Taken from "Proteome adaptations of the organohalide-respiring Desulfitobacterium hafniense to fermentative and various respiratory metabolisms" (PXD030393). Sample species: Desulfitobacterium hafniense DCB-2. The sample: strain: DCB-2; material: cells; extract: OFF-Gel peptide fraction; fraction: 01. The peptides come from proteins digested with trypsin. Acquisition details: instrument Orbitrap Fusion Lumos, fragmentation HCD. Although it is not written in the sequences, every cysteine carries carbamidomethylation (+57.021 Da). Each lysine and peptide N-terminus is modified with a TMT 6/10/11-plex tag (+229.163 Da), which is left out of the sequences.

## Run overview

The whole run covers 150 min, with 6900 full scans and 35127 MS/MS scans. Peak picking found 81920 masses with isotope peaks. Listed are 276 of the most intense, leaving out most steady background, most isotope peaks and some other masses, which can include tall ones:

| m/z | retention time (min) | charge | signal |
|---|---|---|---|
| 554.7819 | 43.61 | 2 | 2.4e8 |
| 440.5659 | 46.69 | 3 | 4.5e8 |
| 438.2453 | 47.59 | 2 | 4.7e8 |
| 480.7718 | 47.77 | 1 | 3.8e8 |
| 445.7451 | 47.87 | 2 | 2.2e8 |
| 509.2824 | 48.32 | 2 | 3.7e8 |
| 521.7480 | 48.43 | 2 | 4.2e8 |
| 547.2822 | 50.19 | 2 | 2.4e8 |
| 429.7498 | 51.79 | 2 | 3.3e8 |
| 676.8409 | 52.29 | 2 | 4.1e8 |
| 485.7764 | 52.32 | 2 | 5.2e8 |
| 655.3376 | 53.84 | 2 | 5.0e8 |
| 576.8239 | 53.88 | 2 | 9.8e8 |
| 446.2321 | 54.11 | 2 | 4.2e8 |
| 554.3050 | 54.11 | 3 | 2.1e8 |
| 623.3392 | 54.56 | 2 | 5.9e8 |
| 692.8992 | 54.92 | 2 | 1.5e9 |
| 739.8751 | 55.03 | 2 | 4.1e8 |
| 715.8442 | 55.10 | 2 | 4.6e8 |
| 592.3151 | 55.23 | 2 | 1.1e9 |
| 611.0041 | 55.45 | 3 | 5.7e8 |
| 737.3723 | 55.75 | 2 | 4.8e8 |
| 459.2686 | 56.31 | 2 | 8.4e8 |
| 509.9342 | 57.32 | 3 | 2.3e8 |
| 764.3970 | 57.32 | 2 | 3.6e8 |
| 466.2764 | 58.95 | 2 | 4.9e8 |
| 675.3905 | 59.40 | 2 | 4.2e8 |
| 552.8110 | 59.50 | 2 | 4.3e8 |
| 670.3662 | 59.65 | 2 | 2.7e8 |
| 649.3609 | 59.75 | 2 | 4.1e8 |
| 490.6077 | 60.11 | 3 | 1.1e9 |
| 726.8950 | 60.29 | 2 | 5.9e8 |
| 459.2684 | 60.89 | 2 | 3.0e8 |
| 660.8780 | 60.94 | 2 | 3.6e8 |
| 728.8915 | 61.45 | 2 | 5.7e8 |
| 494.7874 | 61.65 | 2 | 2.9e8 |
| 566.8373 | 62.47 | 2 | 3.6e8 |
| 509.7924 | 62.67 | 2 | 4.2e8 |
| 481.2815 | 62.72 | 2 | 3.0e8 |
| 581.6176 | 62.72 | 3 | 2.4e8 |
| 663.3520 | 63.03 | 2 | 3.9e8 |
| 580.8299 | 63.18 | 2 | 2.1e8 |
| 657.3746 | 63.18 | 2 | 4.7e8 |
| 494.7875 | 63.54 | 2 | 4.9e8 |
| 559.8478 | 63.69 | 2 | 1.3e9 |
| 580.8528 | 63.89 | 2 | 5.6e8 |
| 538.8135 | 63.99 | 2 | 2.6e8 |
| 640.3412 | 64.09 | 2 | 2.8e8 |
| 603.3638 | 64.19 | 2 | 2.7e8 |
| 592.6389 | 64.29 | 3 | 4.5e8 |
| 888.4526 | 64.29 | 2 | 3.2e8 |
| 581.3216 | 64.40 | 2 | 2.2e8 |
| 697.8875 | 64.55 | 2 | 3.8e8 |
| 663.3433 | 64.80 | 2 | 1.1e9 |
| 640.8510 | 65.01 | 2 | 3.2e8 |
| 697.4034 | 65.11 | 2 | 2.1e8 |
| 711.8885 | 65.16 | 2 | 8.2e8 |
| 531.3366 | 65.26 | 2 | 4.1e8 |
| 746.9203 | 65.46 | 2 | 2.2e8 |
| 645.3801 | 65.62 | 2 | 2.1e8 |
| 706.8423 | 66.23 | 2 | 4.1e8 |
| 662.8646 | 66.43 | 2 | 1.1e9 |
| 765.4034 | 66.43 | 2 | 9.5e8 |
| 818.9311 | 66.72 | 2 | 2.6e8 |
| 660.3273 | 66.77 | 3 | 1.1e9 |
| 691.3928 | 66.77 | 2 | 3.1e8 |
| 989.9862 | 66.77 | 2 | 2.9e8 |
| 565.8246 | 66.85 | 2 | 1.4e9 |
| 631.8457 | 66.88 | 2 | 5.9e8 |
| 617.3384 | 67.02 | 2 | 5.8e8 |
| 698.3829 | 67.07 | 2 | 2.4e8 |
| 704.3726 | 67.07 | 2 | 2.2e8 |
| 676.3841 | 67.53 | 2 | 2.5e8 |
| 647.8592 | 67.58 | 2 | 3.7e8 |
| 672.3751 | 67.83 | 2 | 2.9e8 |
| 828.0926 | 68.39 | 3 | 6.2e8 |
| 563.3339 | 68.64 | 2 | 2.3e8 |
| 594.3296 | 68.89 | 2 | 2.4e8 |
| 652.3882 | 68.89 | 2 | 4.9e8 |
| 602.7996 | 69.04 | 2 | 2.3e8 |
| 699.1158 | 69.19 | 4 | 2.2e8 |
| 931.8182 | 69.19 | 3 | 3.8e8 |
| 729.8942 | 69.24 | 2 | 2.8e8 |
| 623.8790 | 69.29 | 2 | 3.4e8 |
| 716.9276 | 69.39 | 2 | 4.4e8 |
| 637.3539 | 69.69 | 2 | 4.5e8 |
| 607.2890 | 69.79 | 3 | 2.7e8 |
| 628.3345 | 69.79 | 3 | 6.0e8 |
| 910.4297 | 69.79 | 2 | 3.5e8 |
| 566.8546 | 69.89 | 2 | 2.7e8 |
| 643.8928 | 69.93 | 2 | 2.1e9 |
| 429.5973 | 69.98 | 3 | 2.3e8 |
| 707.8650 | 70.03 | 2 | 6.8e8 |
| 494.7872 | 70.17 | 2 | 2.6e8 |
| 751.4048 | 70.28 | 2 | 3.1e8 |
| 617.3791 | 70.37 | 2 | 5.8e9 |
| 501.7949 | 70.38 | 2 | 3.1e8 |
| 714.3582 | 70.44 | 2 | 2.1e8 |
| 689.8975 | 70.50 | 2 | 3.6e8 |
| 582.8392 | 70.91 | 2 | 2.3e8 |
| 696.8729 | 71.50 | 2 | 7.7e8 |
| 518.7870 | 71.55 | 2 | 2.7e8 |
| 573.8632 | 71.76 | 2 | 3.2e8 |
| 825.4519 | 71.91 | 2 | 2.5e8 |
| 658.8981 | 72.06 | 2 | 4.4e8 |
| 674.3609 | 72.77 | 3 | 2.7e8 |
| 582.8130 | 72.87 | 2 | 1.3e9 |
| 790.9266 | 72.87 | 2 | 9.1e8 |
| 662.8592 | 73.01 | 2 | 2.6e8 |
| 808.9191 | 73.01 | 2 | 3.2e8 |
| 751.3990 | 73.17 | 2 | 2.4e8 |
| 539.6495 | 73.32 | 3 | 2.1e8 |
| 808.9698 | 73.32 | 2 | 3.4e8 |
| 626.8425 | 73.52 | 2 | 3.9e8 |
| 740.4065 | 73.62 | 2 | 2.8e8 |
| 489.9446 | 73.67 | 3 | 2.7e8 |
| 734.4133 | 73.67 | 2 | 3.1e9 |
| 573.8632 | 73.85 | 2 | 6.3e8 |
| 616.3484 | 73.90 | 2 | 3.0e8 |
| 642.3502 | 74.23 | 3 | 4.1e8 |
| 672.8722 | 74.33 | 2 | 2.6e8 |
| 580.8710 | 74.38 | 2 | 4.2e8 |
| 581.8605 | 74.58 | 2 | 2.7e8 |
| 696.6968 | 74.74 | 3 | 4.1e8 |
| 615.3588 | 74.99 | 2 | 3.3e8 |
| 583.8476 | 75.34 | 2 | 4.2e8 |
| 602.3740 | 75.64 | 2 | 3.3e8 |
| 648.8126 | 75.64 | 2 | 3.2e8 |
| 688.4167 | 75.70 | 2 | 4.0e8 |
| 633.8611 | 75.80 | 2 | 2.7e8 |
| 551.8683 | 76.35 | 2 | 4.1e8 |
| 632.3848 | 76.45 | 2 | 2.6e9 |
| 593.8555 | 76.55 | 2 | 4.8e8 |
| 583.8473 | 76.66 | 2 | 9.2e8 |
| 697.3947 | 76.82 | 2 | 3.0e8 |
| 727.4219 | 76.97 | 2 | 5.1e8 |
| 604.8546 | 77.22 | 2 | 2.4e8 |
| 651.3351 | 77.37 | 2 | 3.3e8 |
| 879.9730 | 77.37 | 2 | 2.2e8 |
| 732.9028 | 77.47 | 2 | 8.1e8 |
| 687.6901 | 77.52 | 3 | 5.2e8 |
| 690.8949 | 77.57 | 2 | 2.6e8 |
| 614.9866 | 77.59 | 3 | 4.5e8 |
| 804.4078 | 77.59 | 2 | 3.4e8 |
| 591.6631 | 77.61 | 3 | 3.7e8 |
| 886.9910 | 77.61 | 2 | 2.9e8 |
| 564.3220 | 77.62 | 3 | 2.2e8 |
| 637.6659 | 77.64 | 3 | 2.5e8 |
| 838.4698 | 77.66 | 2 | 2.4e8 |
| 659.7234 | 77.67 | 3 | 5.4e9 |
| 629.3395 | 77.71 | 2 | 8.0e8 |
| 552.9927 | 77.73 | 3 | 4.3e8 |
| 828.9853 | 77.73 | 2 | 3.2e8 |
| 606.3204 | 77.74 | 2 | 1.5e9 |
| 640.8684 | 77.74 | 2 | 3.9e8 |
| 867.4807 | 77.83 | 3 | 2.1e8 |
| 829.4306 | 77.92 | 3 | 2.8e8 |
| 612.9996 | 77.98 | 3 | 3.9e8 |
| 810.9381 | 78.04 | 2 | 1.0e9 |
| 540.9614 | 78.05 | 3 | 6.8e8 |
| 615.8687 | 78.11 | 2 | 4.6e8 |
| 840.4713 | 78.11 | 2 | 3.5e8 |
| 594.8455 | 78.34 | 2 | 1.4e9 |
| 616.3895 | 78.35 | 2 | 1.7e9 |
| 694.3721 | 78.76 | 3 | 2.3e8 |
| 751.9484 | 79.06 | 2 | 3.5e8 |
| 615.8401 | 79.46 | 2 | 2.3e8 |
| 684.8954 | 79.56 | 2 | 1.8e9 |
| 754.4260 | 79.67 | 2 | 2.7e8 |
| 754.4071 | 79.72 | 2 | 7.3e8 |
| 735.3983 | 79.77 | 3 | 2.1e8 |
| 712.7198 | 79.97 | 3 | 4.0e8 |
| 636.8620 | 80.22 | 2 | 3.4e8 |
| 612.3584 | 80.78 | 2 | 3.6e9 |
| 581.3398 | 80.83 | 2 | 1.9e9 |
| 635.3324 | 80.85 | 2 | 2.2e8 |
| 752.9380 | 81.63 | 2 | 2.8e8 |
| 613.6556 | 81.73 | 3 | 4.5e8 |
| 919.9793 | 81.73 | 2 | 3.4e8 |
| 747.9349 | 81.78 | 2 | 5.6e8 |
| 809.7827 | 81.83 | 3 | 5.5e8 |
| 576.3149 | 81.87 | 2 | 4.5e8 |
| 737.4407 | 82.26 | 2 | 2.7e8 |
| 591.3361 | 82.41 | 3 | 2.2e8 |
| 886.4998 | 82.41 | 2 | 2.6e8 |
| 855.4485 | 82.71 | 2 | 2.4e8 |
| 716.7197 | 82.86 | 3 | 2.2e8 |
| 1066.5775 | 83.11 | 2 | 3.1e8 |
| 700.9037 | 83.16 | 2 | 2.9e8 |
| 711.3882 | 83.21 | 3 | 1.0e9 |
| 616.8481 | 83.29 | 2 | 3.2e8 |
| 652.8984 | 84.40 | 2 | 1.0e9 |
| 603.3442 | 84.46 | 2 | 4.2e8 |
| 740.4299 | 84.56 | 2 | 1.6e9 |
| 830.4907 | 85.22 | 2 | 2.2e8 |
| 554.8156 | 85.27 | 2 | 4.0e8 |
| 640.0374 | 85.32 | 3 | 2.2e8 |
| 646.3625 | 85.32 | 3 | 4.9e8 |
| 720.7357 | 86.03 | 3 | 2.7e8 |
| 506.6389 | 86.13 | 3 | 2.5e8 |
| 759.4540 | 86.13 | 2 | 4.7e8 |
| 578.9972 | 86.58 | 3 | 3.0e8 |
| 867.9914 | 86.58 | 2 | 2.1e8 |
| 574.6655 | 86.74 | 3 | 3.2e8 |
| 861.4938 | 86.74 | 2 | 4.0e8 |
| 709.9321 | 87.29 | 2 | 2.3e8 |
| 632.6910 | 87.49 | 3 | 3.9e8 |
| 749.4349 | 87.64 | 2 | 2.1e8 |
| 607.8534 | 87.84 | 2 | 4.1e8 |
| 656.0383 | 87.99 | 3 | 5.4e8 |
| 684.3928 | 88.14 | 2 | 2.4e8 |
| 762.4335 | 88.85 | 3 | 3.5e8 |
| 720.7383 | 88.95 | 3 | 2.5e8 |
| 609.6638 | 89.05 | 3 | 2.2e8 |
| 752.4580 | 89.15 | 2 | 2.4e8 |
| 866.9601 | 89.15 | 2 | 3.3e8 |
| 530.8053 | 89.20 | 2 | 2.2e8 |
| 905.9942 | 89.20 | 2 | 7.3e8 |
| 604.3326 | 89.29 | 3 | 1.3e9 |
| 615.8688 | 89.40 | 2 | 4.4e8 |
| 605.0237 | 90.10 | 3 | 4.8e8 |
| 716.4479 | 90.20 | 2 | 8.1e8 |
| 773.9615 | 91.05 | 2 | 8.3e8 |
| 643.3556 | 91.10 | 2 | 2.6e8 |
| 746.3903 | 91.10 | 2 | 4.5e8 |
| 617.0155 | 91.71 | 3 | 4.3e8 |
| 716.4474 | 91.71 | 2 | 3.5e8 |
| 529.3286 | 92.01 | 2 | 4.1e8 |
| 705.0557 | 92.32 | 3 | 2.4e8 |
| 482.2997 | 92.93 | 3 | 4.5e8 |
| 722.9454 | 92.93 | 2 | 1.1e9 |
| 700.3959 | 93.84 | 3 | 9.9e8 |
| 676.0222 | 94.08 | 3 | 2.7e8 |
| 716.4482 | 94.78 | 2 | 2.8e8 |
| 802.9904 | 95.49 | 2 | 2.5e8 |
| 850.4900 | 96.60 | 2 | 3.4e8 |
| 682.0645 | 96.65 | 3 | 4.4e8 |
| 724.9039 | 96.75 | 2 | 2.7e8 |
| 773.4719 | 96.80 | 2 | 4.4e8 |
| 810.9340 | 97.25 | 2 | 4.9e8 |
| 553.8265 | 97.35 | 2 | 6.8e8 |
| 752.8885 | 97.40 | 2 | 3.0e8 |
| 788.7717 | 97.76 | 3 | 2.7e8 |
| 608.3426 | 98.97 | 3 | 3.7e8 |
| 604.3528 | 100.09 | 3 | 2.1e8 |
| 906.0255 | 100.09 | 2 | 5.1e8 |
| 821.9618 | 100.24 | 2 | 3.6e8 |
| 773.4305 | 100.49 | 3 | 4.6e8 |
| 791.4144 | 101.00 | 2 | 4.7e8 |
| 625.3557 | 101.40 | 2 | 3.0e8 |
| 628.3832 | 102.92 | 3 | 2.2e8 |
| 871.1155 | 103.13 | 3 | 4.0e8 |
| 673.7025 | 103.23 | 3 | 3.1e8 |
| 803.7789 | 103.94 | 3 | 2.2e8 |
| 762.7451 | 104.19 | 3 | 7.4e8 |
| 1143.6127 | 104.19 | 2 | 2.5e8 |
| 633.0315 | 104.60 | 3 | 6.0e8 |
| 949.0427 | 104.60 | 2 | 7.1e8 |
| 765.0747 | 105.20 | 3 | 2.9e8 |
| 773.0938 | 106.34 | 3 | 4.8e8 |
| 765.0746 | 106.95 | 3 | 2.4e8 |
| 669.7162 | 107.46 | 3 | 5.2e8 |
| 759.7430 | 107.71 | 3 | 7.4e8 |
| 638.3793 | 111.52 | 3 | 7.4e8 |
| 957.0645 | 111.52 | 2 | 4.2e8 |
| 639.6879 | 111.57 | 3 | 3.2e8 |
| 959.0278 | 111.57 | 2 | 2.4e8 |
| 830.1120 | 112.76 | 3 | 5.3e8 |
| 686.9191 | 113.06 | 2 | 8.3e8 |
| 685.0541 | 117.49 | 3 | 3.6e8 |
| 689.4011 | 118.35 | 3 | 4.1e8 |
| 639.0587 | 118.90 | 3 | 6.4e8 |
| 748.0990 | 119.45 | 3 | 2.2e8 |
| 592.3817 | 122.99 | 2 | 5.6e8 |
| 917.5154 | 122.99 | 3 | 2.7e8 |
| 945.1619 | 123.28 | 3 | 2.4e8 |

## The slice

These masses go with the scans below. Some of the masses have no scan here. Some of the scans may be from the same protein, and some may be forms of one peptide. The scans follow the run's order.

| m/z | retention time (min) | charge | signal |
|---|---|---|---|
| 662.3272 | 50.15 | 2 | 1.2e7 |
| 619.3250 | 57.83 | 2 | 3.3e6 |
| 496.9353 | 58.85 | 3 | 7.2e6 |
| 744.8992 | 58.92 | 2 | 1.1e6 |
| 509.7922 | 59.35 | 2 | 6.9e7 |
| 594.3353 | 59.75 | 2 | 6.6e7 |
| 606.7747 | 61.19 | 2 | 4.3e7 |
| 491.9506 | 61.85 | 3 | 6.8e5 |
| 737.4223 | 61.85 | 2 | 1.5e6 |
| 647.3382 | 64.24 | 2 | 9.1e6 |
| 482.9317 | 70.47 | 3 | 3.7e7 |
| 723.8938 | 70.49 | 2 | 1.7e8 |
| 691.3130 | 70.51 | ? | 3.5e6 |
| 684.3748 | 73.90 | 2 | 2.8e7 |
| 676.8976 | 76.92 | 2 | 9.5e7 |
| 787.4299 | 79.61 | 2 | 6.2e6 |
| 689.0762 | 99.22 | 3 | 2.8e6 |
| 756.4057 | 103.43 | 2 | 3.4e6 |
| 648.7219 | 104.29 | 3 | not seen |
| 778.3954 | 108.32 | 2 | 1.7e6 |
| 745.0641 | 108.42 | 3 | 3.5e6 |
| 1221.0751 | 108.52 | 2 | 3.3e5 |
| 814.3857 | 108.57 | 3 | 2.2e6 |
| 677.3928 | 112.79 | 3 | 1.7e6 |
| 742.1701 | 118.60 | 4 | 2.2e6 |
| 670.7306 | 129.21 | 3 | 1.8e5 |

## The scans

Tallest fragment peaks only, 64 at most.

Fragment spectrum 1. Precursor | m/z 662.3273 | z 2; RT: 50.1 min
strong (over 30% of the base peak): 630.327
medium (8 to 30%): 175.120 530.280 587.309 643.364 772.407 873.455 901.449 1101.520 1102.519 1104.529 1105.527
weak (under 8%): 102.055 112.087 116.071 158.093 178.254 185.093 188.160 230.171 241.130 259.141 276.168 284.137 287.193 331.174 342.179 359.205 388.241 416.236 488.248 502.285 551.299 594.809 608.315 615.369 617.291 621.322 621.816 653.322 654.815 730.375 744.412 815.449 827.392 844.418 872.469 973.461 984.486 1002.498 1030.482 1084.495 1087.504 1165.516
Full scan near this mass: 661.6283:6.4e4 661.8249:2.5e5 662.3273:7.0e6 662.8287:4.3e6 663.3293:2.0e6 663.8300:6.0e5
Call: GENIEEM[+15.9949]TR
How sure: confident
Fragment assignments: y1 at 175.120, y2 at 276.168, b1 at 287.193, b2 at 416.236, b3 at 530.280, b4 at 643.364, b5 at 772.407, b6 at 901.449, y1-NH3 at 158.093, y2-NH3 at 259.141, y3-CH4SO at 359.205, y4-CH4SO at 488.248, y5-CH4SO at 617.291, y6-CH4SO at 730.375, y7-CH4SO at 844.418, y8-CH4SO at 973.461, b7-CH4SO at 984.486, b7-H2O at 1030.482, a2 at 388.241, a3 at 502.285, a4 at 615.369, a5 at 744.412, a6 at 873.455, prec-CH4SO^2 at 630.327, prec-H2O^2 at 653.322, imm. E at 102.055, imm. R-NH3 at 112.087, whole tag at 230.171

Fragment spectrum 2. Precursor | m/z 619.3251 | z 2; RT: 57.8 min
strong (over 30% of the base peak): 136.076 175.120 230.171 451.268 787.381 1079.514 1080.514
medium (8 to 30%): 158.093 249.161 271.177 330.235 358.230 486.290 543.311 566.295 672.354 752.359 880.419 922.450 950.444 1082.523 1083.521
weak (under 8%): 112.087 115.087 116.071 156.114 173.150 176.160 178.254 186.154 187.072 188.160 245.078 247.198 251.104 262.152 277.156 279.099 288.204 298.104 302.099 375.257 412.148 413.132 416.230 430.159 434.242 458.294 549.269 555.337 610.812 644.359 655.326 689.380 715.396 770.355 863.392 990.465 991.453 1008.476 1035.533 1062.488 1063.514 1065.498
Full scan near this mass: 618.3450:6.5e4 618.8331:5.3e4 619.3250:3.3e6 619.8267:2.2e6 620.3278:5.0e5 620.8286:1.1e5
Call: QQGEDYLR
How sure: confident
Fragment assignments: y1 at 175.120, y2 at 288.204, y3 at 451.268, y4 at 566.295, y6 at 752.359, y7 at 880.419, b1 at 358.230, b2 at 486.290, b3 at 543.311, b4 at 672.354, b5 at 787.381, b6 at 950.444, y1-NH3 at 158.093, y2-NH3 at 271.177, y3-NH3 at 434.242, y4-NH3 at 549.269, y7-NH3 at 863.392, b4-NH3 at 655.326, b5-NH3 at 770.355, a1 at 330.235, a2 at 458.294, a4 at 644.359, a6 at 922.450, prec-NH3^2 at 610.812, GE internal at 187.072, ED internal at 245.078, YL-CO internal at 249.161, DY-CO internal at 251.104, YL internal at 277.156, DY internal at 279.099, GED internal at 302.099, QGED internal at 430.159, imm. R-NH3 at 112.087, imm. Y at 136.076, whole tag at 230.171

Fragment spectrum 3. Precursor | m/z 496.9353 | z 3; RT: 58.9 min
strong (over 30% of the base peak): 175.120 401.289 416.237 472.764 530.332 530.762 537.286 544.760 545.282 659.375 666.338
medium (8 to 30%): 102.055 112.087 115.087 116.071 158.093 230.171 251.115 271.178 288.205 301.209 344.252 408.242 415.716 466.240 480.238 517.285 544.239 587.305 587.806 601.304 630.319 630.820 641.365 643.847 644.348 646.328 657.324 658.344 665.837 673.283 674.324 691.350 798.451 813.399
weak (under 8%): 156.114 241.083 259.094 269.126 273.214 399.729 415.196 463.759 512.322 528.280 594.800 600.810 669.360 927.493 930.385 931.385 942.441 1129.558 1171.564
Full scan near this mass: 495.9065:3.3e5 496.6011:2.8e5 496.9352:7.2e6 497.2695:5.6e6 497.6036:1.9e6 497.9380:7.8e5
Call: ADEEREEILR
How sure: confident
Fragment assignments: y1 at 175.120, y2 at 288.205, y3 at 401.289, y4 at 530.332, y5 at 659.375, y6^2 at 408.242, y7^2 at 472.764, y8^2 at 537.286, y9^2 at 594.800, b1 at 301.209, b2 at 416.237, b3 at 545.282, b4 at 674.324, b5^2 at 415.716, b6^2 at 480.238, b7^2 at 544.760, b8^2 at 601.304, y1-NH3 at 158.093, y2-NH3 at 271.178, y4-H2O at 512.322, y5-H2O at 641.365, y6-NH3 at 798.451, y6-NH3^2 at 399.729, y7-NH3 at 927.493, y7-H2O^2 at 463.759, y8-H2O^2 at 528.280, y9-NH3 at 1171.564, b5-NH3 at 813.399, b6-NH3 at 942.441, a1 at 273.214, a3 at 517.285, a4 at 646.328, EE-H2O internal at 241.083, EE internal at 259.094, EER internal at 415.196, EERE internal at 544.239, imm. E at 102.055, imm. R-NH3 at 112.087, whole tag at 230.171

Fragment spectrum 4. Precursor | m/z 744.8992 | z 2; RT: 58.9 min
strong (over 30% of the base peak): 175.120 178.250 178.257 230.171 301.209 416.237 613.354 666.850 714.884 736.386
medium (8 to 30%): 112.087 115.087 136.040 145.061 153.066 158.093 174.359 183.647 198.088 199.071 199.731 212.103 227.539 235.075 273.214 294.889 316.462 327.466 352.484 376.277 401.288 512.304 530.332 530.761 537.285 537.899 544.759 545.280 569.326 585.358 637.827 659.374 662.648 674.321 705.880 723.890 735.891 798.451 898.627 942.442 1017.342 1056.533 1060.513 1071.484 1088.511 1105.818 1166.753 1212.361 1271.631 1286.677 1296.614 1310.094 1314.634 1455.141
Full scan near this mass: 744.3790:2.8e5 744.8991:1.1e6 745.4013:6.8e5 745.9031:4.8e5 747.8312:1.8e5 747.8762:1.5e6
The same neutral mass as scan 3, in a different charge state and at about the same time. Recurring here: scan 3's b3, b4, b7^2, y1, y3, y4, y5 and y8^2.
Call: ADEEREEILR
How sure: confident
Fragment assignments: y1 at 175.120, y3 at 401.288, y4 at 530.332, y5 at 659.374, y8^2 at 537.285, b1 at 301.209, b2 at 416.237, b3 at 545.280, b4 at 674.321, b7 at 1088.511, b7^2 at 544.759, y1-NH3 at 158.093, y6-NH3 at 798.451, y8-NH3 at 1056.533, b6-NH3 at 942.442, b7-NH3 at 1071.484, a1 at 273.214, a7 at 1060.513, prec-H2O^2 at 735.891, prec-NH3^2 at 736.386, imm. R-NH3 at 112.087, whole tag at 230.171

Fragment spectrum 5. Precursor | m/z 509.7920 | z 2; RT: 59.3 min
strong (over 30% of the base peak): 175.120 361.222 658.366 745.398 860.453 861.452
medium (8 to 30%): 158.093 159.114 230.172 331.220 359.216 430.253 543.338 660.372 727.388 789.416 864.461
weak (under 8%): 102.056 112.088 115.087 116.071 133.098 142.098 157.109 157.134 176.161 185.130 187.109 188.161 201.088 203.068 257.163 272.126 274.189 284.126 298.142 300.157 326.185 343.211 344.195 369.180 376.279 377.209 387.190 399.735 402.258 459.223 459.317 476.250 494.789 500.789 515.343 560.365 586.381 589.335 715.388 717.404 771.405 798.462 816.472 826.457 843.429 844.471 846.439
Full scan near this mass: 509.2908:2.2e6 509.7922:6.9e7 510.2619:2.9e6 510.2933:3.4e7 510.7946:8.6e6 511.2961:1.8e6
Call: EALDSVR
How sure: confident
Fragment assignments: y1 at 175.120, y2 at 274.189, y3 at 361.222, y4 at 476.250, y5 at 589.335, y6 at 660.372, b1 at 359.216, b2 at 430.253, b3 at 543.338, b4 at 658.366, b5 at 745.398, b6 at 844.471, y1-H2O at 157.109, y1-NH3 at 158.093, y2-NH3 at 257.163, y3-H2O at 343.211, y3-NH3 at 344.195, y4-NH3 at 459.223, b5-H2O at 727.388, b6-H2O at 826.457, a1 at 331.220, a2 at 402.258, a3 at 515.343, a5 at 717.404, a6 at 816.472, prec-H2O^2 at 500.789, AL-CO internal at 157.134, SV-CO internal at 159.114, AL internal at 185.130, SV internal at 187.109, DS internal at 203.068, ALD internal at 300.157, ALDS internal at 387.190, imm. E at 102.056, imm. R-NH3 at 112.088, whole tag at 230.172

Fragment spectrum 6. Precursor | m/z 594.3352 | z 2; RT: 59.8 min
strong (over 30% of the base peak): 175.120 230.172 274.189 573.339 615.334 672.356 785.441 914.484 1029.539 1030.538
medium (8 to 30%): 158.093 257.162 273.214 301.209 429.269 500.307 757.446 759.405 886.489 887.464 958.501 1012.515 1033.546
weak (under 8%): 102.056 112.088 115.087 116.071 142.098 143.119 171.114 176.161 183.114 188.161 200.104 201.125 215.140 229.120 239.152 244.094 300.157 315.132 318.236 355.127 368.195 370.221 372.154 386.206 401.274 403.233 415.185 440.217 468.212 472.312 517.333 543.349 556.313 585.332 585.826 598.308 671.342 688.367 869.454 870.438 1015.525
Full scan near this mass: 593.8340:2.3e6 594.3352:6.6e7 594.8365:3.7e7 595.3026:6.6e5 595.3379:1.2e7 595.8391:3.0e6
Call: AQADGIEVR
How sure: confident
Fragment assignments: y1 at 175.120, y2 at 274.189, y3 at 403.233, y5 at 573.339, y6 at 688.367, y7 at 759.405, y8 at 887.464, b1 at 301.209, b2 at 429.269, b3 at 500.307, b4 at 615.334, b5 at 672.356, b6 at 785.441, b7 at 914.484, y1-NH3 at 158.093, y2-NH3 at 257.162, y3-NH3 at 386.206, y5-NH3 at 556.313, y6-NH3 at 671.342, y8-H2O at 869.454, y8-NH3 at 870.438, b4-NH3 at 598.308, a1 at 273.214, a2 at 401.274, a3 at 472.312, a6 at 757.446, a7 at 886.489, prec-H2O^2 at 585.332, prec-NH3^2 at 585.826, GI-CO internal at 143.119, GI internal at 171.114, QA internal at 200.104, EV-CO internal at 201.125, EV internal at 229.120, ADG internal at 244.094, GIE internal at 300.157, QAD internal at 315.132, QADG internal at 372.154, DGIE internal at 415.185, imm. E at 102.056, imm. R-NH3 at 112.088, whole tag at 230.172

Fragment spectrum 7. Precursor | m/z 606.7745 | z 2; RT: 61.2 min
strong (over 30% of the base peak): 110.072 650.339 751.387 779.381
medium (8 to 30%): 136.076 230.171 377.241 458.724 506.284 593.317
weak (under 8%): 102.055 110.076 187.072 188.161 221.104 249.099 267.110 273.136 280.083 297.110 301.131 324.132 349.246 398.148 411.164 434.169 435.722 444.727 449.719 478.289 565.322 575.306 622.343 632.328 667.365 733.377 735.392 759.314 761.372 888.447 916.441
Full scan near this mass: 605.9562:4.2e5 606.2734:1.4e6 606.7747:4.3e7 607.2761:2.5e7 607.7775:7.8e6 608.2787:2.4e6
Call: FESGEHYD
How sure: confident
Fragment assignments: y2 at 297.110, y3 at 434.169, b1 at 377.241, b2 at 506.284, b3 at 593.317, b4 at 650.339, b5 at 779.381, b6 at 916.441, b6^2 at 458.724, b3-H2O at 575.306, b4-H2O at 632.328, b5-H2O at 761.372, b6-H2O^2 at 449.719, a1 at 349.246, a2 at 478.289, a3 at 565.322, a4 at 622.343, a5 at 751.387, a6 at 888.447, GE internal at 187.072, EH-H2O internal at 249.099, EH internal at 267.110, HY-CO internal at 273.136, HY internal at 301.131, GEH internal at 324.132, SGEH internal at 411.164, imm. E at 102.055, imm. H at 110.072, imm. Y at 136.076, whole tag at 230.171

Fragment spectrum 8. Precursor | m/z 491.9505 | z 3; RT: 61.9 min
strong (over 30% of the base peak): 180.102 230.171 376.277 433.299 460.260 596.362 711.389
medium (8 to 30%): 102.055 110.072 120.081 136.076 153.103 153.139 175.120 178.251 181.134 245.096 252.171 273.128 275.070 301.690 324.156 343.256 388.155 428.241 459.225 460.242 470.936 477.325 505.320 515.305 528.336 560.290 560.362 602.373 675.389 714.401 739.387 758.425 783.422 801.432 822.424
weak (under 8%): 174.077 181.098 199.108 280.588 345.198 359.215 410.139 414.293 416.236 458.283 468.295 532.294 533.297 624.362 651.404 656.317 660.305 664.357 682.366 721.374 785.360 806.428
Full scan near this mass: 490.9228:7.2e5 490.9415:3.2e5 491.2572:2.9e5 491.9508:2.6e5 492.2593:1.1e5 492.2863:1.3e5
Call: IANEGSAPEK
How sure: confident
Fragment assignments: y1 at 376.277, y2 at 505.320, y3 at 602.373, y3^2 at 301.690, b1 at 343.256, b2 at 414.293, b3 at 528.336, b5 at 714.401, b6 at 801.432, b6-H2O at 783.422, imm. E at 102.055, whole tag at 230.171

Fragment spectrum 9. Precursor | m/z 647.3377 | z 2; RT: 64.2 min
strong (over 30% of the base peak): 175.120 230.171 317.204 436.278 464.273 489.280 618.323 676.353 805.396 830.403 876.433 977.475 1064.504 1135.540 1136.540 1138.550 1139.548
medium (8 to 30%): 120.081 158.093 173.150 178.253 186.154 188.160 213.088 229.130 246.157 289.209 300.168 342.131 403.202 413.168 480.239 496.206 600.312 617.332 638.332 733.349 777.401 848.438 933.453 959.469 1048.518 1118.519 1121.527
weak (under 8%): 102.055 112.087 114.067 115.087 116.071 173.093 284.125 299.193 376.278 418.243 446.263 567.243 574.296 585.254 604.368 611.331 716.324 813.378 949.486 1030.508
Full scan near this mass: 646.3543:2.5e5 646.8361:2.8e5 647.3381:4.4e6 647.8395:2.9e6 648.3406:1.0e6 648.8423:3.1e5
Call: SFPDEATAAR
How sure: confident
Fragment assignments: y1 at 175.120, y2 at 246.157, y4 at 418.243, y5 at 489.280, y6 at 618.323, y7 at 733.349, y8 at 830.403, b1 at 317.204, b2 at 464.273, b4 at 676.353, b5 at 805.396, b6 at 876.433, b7 at 977.475, b8 at 1048.518, y1-NH3 at 158.093, y2-NH3 at 229.130, y3-NH3 at 300.168, y6-H2O at 600.312, y7-NH3 at 716.324, y8-NH3 at 813.378, y9-H2O^2 at 480.239, b2-H2O at 446.263, b7-H2O at 959.469, b8-H2O at 1030.508, a1 at 289.209, a2 at 436.278, a5 at 777.401, a6 at 848.438, a7 at 949.486, prec-H2O^2 at 638.332, AT internal at 173.093, PD internal at 213.088, PDE internal at 342.131, PDEA internal at 413.168, PDEATA internal at 585.254, imm. E at 102.055, imm. R-NH3 at 112.087, imm. F at 120.081, whole tag at 230.171

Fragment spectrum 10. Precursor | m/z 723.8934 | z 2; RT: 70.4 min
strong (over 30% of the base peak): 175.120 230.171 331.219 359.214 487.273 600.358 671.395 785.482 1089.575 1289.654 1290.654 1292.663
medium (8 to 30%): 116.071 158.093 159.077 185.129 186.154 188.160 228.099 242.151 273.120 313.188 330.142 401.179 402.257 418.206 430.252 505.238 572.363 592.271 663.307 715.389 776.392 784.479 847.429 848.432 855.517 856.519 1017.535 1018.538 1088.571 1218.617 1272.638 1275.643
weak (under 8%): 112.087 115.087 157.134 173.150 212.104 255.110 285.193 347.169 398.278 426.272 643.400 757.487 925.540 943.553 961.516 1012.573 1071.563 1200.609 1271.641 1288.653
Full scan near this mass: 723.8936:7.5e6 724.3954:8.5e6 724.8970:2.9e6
Call: EAGLALASSAGDR
How sure: confident
Fragment assignments: y1 at 175.120, y3 at 347.169, y4 at 418.206, y5 at 505.238, y6 at 592.271, y7 at 663.307, y8 at 776.392, y9 at 847.429, y11 at 1017.535, y12 at 1088.571, b1 at 359.214, b2 at 430.252, b3 at 487.273, b4 at 600.358, b5 at 671.395, b6 at 784.479, b7 at 855.517, y1-NH3 at 158.093, y2-NH3 at 273.120, y3-NH3 at 330.142, y4-NH3 at 401.179, a1 at 331.219, a2 at 402.257, a4 at 572.363, a5 at 643.400, LA-CO internal at 157.134, AS internal at 159.077, LA internal at 185.129, AGL internal at 242.151, AGLA internal at 313.188, imm. R-NH3 at 112.087, whole tag at 230.171

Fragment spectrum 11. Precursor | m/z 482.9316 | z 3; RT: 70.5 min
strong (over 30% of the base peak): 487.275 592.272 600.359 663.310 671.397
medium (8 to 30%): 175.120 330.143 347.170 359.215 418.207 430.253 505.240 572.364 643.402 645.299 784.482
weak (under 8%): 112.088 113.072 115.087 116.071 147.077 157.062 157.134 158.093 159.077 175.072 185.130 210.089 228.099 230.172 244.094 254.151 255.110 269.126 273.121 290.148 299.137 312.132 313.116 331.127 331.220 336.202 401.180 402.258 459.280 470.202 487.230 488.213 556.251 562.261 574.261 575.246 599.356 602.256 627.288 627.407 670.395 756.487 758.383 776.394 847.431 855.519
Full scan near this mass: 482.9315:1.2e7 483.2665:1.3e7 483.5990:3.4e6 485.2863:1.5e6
Same neutral mass as scan 10, at another charge and at about the same time. The peaks in common include that scan's y1, y3, y4, y5, y6, y7, y8 and y9.
Call: EAGLALASSAGDR
How sure: confident
Fragment assignments: y1 at 175.120, y2 at 290.148, y3 at 347.170, y4 at 418.207, y5 at 505.240, y6 at 592.272, y7 at 663.310, y8 at 776.394, y9 at 847.431, b1 at 359.215, b2 at 430.253, b3 at 487.275, b4 at 600.359, b5 at 671.397, b6 at 784.482, b7 at 855.519, y1-NH3 at 158.093, y2-NH3 at 273.121, y3-NH3 at 330.143, y4-NH3 at 401.180, y5-H2O at 487.230, y5-NH3 at 488.213, y6-H2O at 574.261, y6-NH3 at 575.246, y7-H2O at 645.299, y8-H2O at 758.383, a1 at 331.220, a2 at 402.258, a3 at 459.280, a4 at 572.364, a5 at 643.402, a6 at 756.487, SS-CO internal at 147.077, SS-H2O internal at 157.062, LA-CO internal at 157.134, AS internal at 159.077, SS internal at 175.072, LA internal at 185.130, AGD internal at 244.094, SAGD internal at 331.127, imm. R-NH3 at 112.088, whole tag at 230.172

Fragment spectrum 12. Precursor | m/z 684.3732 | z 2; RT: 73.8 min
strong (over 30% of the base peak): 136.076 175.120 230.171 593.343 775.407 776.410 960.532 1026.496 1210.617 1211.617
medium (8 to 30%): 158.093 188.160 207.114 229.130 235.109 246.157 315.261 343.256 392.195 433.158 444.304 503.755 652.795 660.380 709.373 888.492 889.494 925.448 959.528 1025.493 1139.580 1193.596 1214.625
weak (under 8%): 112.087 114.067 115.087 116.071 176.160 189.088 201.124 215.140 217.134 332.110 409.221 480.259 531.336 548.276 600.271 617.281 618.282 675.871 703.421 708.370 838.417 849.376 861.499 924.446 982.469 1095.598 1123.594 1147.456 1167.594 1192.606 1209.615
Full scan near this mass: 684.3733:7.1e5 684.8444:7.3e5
Call: ITSEDIAYAR
How sure: confident
Fragment assignments: y1 at 175.120, y2 at 246.157, y3 at 409.221, y4 at 480.259, y5 at 593.343, y6 at 708.370, y8 at 924.446, y9 at 1025.493, b1 at 343.256, b2 at 444.304, b3 at 531.336, b4 at 660.380, b5 at 775.407, b6 at 888.492, b7 at 959.528, y1-NH3 at 158.093, y2-NH3 at 229.130, y3-NH3 at 392.195, a1 at 315.261, SED internal at 332.110, TSED internal at 433.158, imm. R-NH3 at 112.087, imm. Y at 136.076, whole tag at 230.171

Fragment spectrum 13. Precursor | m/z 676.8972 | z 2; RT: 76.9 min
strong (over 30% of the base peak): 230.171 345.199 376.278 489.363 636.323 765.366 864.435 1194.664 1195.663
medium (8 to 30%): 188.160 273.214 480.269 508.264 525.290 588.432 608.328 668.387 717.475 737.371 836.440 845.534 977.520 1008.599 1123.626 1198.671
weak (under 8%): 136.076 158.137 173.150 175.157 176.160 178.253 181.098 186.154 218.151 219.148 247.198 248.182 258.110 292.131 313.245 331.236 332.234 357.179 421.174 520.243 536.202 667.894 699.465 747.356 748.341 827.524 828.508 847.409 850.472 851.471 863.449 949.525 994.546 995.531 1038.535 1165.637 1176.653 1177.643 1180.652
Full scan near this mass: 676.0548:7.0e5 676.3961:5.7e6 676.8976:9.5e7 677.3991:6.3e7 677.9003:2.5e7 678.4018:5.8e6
Call: DYQEVLK
How sure: confident
Fragment assignments: y1 at 376.278, y2 at 489.363, y3 at 588.432, y4 at 717.475, y5 at 845.534, y6 at 1008.599, b1 at 345.199, b2 at 508.264, b3 at 636.323, b4 at 765.366, b5 at 864.435, b6 at 977.520, y4-H2O at 699.465, y5-H2O at 827.524, y5-NH3 at 828.508, b4-H2O at 747.356, b4-NH3 at 748.341, b5-NH3 at 847.409, a2 at 480.269, a3 at 608.328, a4 at 737.371, a5 at 836.440, a6 at 949.525, prec-H2O^2 at 667.894, prec-NH3^2 at 668.387, QE internal at 258.110, YQ internal at 292.131, QEV internal at 357.179, YQE internal at 421.174, YQEV internal at 520.243, imm. Y at 136.076, whole tag at 230.171

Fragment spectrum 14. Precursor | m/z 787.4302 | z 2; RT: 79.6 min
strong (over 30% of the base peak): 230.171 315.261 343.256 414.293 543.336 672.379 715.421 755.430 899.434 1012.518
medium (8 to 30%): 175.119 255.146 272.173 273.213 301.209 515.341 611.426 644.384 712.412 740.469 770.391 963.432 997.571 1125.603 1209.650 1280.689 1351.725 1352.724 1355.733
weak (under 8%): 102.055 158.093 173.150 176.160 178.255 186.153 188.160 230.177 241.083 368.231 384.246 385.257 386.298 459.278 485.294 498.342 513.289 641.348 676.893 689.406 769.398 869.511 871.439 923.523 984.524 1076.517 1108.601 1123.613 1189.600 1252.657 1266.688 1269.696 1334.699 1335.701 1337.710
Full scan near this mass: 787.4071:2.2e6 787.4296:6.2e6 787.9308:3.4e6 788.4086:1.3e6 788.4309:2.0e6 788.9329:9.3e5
Call: AM[+15.9949]EQEELIIPR
How sure: confident
Fragment assignments: y1 at 175.119, y2 at 272.173, y3 at 385.257, y4 at 498.342, y5 at 611.426, y6 at 740.469, y7 at 869.511, y8 at 997.571, b1 at 301.209, b6 at 963.432, b7 at 1076.517, b8 at 1189.600, y1-NH3 at 158.093, y2-NH3 at 255.146, y3-NH3 at 368.231, y9-H2O at 1108.601, y10-CH4SO at 1209.650, b2-CH4SO at 384.246, b3-CH4SO at 513.289, b4-CH4SO at 641.348, b5-CH4SO at 770.391, b6-CH4SO at 899.434, b7-CH4SO at 1012.518, b8-CH4SO at 1125.603, a1 at 273.213, prec-CH4SO^2 at 755.430, imm. E at 102.055, whole tag at 230.171

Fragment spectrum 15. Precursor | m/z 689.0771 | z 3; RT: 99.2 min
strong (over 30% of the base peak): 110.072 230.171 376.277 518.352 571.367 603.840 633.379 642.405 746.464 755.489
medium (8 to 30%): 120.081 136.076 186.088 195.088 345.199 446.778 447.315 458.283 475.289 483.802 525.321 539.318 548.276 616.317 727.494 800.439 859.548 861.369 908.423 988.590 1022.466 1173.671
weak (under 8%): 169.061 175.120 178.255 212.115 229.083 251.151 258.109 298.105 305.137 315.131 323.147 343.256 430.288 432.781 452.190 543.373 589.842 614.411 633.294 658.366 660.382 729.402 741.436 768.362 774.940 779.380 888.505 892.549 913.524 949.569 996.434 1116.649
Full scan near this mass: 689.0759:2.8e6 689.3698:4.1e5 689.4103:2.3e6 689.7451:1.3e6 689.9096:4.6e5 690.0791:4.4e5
Call: DLLALHGQELLDAAK
How sure: confident
Fragment assignments: y1 at 376.277, y2 at 447.315, y3 at 518.352, y4 at 633.379, y5 at 746.464, y6 at 859.548, y7 at 988.590, y8 at 1116.649, y9 at 1173.671, b1 at 345.199, b2 at 458.283, b3 at 571.367, b4 at 642.405, b5 at 755.489, b6 at 892.549, b6^2 at 446.778, b7 at 949.569, b7^2 at 475.289, b8^2 at 539.318, b9^2 at 603.840, b10^2 at 660.382, a2 at 430.288, a3 at 543.373, a4 at 614.411, a5 at 727.494, GQ internal at 186.088, HG internal at 195.088, LH internal at 251.151, QE internal at 258.109, GQE internal at 315.131, HGQ internal at 323.147, HGQE internal at 452.190, imm. H at 110.072, whole tag at 230.171

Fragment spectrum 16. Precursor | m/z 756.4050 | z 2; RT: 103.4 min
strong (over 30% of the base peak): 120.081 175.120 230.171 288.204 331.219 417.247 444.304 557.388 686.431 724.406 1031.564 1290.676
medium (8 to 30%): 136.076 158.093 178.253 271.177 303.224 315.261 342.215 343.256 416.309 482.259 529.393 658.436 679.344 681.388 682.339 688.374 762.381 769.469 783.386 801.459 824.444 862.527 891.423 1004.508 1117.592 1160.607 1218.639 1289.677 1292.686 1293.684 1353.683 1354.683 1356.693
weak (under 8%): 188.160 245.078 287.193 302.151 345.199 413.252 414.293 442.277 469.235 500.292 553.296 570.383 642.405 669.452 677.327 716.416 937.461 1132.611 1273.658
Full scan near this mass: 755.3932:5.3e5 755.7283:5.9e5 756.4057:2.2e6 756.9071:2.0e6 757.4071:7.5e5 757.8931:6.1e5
Call: TLLEM[+15.9949]FDEIR
How sure: confident
Fragment assignments: y1 at 175.120, y2 at 288.204, y3 at 417.247, y5 at 679.344, b1 at 331.219, b2 at 444.304, b3 at 557.388, b4 at 686.431, y1-NH3 at 158.093, y2-NH3 at 271.177, y6-CH4SO at 762.381, y7-CH4SO at 891.423, y8-CH4SO at 1004.508, y9-CH4SO at 1117.592, b5-CH4SO at 769.469, b7-CH4SO at 1031.564, b8-CH4SO at 1160.607, a1 at 303.224, a2 at 416.309, a3 at 529.393, a4 at 658.436, prec-CH4SO^2 at 724.406, imm. F at 120.081, whole tag at 230.171

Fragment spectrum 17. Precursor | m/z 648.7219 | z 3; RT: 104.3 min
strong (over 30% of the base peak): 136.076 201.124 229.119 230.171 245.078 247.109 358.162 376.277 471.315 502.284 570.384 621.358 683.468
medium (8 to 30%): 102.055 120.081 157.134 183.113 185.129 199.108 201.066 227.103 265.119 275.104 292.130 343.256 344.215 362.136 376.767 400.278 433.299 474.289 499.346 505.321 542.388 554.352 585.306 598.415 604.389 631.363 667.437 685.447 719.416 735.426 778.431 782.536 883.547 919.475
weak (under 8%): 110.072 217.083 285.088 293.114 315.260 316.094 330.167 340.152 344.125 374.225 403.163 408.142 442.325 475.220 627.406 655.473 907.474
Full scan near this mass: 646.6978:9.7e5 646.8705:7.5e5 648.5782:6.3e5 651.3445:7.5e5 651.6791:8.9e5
Call: LLLEQGLISEEGGK
How sure: fairly confident
Fragment assignments: y1 at 376.277, y2 at 433.299, b1 at 343.256, b6 at 883.547, a1 at 315.260, imm. E at 102.055, whole tag at 230.171

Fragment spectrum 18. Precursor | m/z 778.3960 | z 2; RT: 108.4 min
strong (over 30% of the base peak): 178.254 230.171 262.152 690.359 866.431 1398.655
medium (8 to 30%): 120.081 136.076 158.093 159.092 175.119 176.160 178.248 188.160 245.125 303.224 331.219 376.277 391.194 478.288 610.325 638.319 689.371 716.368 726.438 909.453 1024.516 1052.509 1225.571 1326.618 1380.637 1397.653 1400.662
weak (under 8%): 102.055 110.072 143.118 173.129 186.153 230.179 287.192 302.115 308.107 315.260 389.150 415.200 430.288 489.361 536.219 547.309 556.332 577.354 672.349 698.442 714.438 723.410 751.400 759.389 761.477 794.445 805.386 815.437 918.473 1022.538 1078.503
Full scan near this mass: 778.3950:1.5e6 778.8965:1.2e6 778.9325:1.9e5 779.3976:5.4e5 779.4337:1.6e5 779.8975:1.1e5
Call: TFCLDWLESR
How sure: confident
Fragment assignments: y1 at 175.119, y2 at 262.152, y3 at 391.194, y5 at 690.359, y6 at 805.386, y7 at 918.473, y8 at 1078.503, y9 at 1225.571, b1 at 331.219, b2 at 478.288, b3 at 638.319, b4 at 751.400, b5 at 866.431, b6 at 1052.509, y1-NH3 at 158.093, y2-NH3 at 245.125, y5-H2O at 672.349, a1 at 303.224, a3 at 610.325, a4 at 723.410, a6 at 1024.516, DW internal at 302.115, FC internal at 308.107, CLD internal at 389.150, LDW internal at 415.200, FCLD internal at 536.219, imm. E at 102.055, imm. F at 120.081, imm. W at 159.092, whole tag at 230.171

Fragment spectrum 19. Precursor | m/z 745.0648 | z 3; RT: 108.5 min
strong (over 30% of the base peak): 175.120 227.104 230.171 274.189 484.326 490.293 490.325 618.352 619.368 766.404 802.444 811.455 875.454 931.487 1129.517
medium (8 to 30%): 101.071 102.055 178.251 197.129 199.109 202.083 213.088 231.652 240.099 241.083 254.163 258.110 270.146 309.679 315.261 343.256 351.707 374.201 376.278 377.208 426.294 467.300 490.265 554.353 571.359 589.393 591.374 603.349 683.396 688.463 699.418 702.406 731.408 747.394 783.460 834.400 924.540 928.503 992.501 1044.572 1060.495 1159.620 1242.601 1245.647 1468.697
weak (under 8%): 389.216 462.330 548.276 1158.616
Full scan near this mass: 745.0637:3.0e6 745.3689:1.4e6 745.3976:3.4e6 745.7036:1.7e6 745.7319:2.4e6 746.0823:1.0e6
Call: M[+15.9949]IQEQISNLEAQITDVR
How sure: confident
Fragment assignments: y1 at 175.120, y2 at 274.189, y3 at 389.216, y4 at 490.265, y5 at 603.349, y6 at 731.408, y7 at 802.444, y8 at 931.487, y9 at 1044.572, y10 at 1158.616, y11 at 1245.647, b1 at 377.208, b2 at 490.293, b3 at 618.352, b4 at 747.394, b5 at 875.454, b2-CH4SO at 426.294, b3-CH4SO at 554.353, b4-CH4SO at 683.396, b5-CH4SO at 811.455, b6-CH4SO at 924.540, imm. Q at 101.071, imm. E at 102.055, whole tag at 230.171, y10+i at 1159.620

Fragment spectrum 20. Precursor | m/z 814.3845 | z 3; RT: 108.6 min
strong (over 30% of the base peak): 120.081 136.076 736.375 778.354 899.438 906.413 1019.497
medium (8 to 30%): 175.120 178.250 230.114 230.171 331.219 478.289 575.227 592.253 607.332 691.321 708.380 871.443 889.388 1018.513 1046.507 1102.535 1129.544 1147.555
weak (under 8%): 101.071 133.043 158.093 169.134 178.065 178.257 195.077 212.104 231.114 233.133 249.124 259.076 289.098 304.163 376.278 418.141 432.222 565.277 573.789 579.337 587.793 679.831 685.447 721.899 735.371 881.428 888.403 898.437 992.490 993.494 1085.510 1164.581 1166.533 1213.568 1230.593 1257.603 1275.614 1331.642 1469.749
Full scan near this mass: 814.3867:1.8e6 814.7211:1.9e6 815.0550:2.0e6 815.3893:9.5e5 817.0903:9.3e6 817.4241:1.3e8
Call: TFEEYFTQM[+15.9949]LQSVCQER
How sure: confident
Fragment assignments: y1 at 175.120, y2 at 304.163, y3 at 432.222, y4 at 592.253, y5 at 691.321, y6 at 778.354, y7 at 906.413, y8 at 1019.497, y9 at 1166.533, b1 at 331.219, b2 at 478.289, b3 at 607.332, b4 at 736.375, b5 at 899.438, b6 at 1046.507, b7 at 1147.555, b8 at 1275.614, y1-NH3 at 158.093, y4-NH3 at 575.227, y7-H2O at 888.403, y7-NH3 at 889.388, y9-CH4SO at 1102.535, y10-CH4SO at 1230.593, y11-CH4SO at 1331.642, b5-H2O at 881.428, b7-H2O at 1129.544, b8-H2O at 1257.603, a3 at 579.337, a4 at 708.380, a5 at 871.443, a6 at 1018.513, TQ-H2O internal at 212.104, TQ internal at 230.114, FT-H2O internal at 231.114, FT internal at 249.124, CQ internal at 289.098, CQE internal at 418.141, imm. Q at 101.071, imm. F at 120.081, imm. C(cam) at 133.043, imm. Y at 136.076, whole tag at 230.171

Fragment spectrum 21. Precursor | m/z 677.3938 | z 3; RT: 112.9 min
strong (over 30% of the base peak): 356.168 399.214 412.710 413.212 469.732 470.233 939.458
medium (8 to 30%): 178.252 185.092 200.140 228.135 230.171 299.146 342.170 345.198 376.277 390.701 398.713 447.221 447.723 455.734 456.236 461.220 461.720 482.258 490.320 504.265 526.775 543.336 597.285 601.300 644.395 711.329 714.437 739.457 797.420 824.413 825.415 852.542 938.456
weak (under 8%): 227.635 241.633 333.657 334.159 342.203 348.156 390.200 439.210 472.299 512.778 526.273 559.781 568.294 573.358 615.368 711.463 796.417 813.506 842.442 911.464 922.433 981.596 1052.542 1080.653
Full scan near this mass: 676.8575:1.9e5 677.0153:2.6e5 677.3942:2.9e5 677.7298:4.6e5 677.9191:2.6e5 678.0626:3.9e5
Call: LEAPVLLDLEAM[+15.9949]NK
How sure: fairly confident
Fragment assignments: y1 at 376.277, y2 at 490.320, b2 at 472.299, b3 at 543.336, b5 at 739.457, b6 at 852.542, b8 at 1080.653, y3-CH4SO at 573.358, y4-CH4SO at 644.395, a5 at 711.463, whole tag at 230.171

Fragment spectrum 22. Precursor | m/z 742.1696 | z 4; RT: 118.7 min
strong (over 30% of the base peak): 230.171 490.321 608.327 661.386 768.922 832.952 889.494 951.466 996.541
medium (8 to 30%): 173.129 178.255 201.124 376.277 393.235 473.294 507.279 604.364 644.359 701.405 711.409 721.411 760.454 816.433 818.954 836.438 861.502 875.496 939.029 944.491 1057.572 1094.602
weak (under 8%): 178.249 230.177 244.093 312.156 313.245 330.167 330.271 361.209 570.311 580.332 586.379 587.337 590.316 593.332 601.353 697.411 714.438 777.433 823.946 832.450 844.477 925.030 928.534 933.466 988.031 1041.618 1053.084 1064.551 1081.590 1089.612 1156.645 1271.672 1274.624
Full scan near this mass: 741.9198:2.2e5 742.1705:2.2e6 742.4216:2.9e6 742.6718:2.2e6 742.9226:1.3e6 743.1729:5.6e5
Call: YNTIDDLKDQIVDLTVGNNK
How sure: confident
Fragment assignments: y1 at 376.277, y2 at 490.321, y3 at 604.364, y4 at 661.386, y5 at 760.454, y6 at 861.502, y8 at 1089.612, b1 at 393.235, b2 at 507.279, b3 at 608.327, b4 at 721.411, b5 at 836.438, b6 at 951.466, b7 at 1064.551, b8^2 at 711.409, b9^2 at 768.922, b10^2 at 832.952, b11^2 at 889.494, b12^2 at 939.029, b13^2 at 996.541, b14^2 at 1053.084, y2-NH3 at 473.294, y3-NH3 at 587.337, y4-NH3 at 644.359, y6-NH3 at 844.477, b3-H2O at 590.316, b10-H2O^2 at 823.946, b13-NH3^2 at 988.031, b15-H2O^2 at 1094.602, a3 at 580.332, TV-CO internal at 173.129, TV internal at 201.124, DQ internal at 244.093, TID-H2O internal at 312.156, TID internal at 330.167, DLK internal at 586.379, KDQ internal at 601.353, DDLK internal at 701.405, LKDQ internal at 714.438, whole tag at 230.171

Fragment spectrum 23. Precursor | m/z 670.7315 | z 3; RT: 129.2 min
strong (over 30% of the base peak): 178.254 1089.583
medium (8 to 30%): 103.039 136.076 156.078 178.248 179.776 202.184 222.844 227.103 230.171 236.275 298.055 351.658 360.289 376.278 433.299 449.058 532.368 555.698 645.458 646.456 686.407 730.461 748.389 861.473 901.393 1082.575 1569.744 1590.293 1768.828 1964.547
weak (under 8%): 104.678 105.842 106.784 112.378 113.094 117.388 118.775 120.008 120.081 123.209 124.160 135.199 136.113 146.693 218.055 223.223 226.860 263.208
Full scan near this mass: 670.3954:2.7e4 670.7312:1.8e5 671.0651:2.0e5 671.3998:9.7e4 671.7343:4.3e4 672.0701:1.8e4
Call: EFQNLLDYILVGK
How sure: confident
Fragment assignments: y1 at 376.278, y2 at 433.299, y3 at 532.368, y4 at 645.458, b4 at 748.389, b5 at 861.473, b7 at 1089.583, imm. F at 120.081, imm. Y at 136.076, whole tag at 230.171

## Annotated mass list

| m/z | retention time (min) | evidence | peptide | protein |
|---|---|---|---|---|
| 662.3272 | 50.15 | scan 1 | GENIEEM[+15.9949]TR | Aromatic acid exporter family member 1 (B8FXF8) |
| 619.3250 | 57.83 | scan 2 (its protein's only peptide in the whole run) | QQGEDYLR | Transcriptional regulator, TetR family (B8FR64) (rests on one peptide) |
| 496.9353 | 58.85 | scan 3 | ADEEREEILR | Uncharacterized protein (B8G2H0) |
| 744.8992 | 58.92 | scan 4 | ADEEREEILR | Uncharacterized protein (B8G2H0) |
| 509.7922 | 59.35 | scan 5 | EALDSVR | Homoserine dehydrogenase (B8FU93) |
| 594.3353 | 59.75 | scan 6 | AQADGIEVR | Homoserine dehydrogenase (B8FU93) |
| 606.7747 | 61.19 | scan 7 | FESGEHYD | Homoserine dehydrogenase (B8FU93) |
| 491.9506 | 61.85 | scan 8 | IANEGSAPEK | Citrate transporter (B8G252) |
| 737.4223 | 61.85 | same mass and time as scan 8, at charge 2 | IANEGSAPEK | Citrate transporter (B8G252) |
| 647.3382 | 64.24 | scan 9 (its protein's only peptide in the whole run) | SFPDEATAAR | Short-chain dehydrogenase/reductase SDR (B8FU91) (rests on one peptide) |
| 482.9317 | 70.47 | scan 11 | EAGLALASSAGDR | Citrate transporter (B8G252) |
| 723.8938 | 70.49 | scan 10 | EAGLALASSAGDR | Citrate transporter (B8G252) |
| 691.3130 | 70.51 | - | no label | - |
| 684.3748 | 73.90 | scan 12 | ITSEDIAYAR | Homoserine dehydrogenase (B8FU93) |
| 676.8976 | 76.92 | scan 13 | DYQEVLK | Homoserine dehydrogenase (B8FU93) |
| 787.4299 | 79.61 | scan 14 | AM[+15.9949]EQEELIIPR | Uncharacterized protein (B8G2H0) |
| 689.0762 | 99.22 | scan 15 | DLLALHGQELLDAAK | Homoserine dehydrogenase (B8FU93) |
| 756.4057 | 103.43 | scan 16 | TLLEM[+15.9949]FDEIR | Uncharacterized protein (B8G2H0) |
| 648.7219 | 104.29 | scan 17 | LLLEQGLISEEGGK | Type I phosphodiesterase/nucleotide pyrophosphatase (B8FXL7) |
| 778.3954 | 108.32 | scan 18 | TFCLDWLESR | DnaA N-terminal domain-containing protein (B8FRB2) |
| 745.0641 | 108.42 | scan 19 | M[+15.9949]IQEQISNLEAQITDVR | KRT9 of Homo sapiens (or a close relative), a contaminant |
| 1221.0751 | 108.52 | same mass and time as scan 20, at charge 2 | TFEEYFTQM[+15.9949]LQSVCQER | DnaA N-terminal domain-containing protein (B8FRB2) |
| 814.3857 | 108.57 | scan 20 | TFEEYFTQM[+15.9949]LQSVCQER | DnaA N-terminal domain-containing protein (B8FRB2) |
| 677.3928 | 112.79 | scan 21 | LEAPVLLDLEAM[+15.9949]NK | Type I phosphodiesterase/nucleotide pyrophosphatase (B8FXL7) |
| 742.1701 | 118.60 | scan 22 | YNTIDDLKDQIVDLTVGNNK | KRT9 of Homo sapiens (or a close relative), a contaminant |
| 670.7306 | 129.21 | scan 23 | EFQNLLDYILVGK | Aromatic acid exporter family member 1 (B8FXF8) |

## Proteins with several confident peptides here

- Scans 1 and 23: 2 peptides of Aromatic acid exporter family member 1 (Dhaf_2854, B8FXF8). These scans cover residues 243-251 and 273-285 of its 390 residues.
- Scans 3, 4, 14 and 16: 3 peptides of Uncharacterized protein (Dhaf_3302, B8G2H0). These scans cover residues 49-58, 85-95 and 126-135 of its 192 residues.
- Scans 5, 6, 7, 12, 13 and 15: 6 peptides of Homoserine dehydrogenase (Dhaf_2479, B8FU93). These scans cover residues 105-119, 174-180, 230-239, 253-261, 404-410 and 424-431 of its 431 residues.
- Scans 8, 10 and 11: 2 peptides of Citrate transporter (Dhaf_1314, B8G252). These scans cover residues 212-224 and 232-241 of its 469 residues.
- Scans 17 and 21: 2 peptides of Type I phosphodiesterase/nucleotide pyrophosphatase (Dhaf_4617, B8FXL7). These scans cover residues 254-267 and 345-358 of its 422 residues.
- Scans 18 and 20: 2 peptides of DnaA N-terminal domain-containing protein (Dhaf_1987, B8FRB2). These scans cover residues 56-65 and 126-142 of its 146 residues.
- Scans 19 and 22: 2 peptides of Keratin, type I cytoskeletal 9 (KRT9, P35527, Homo sapiens), a common contaminant. These scans cover residues 205-224 and 411-427 of its 623 residues.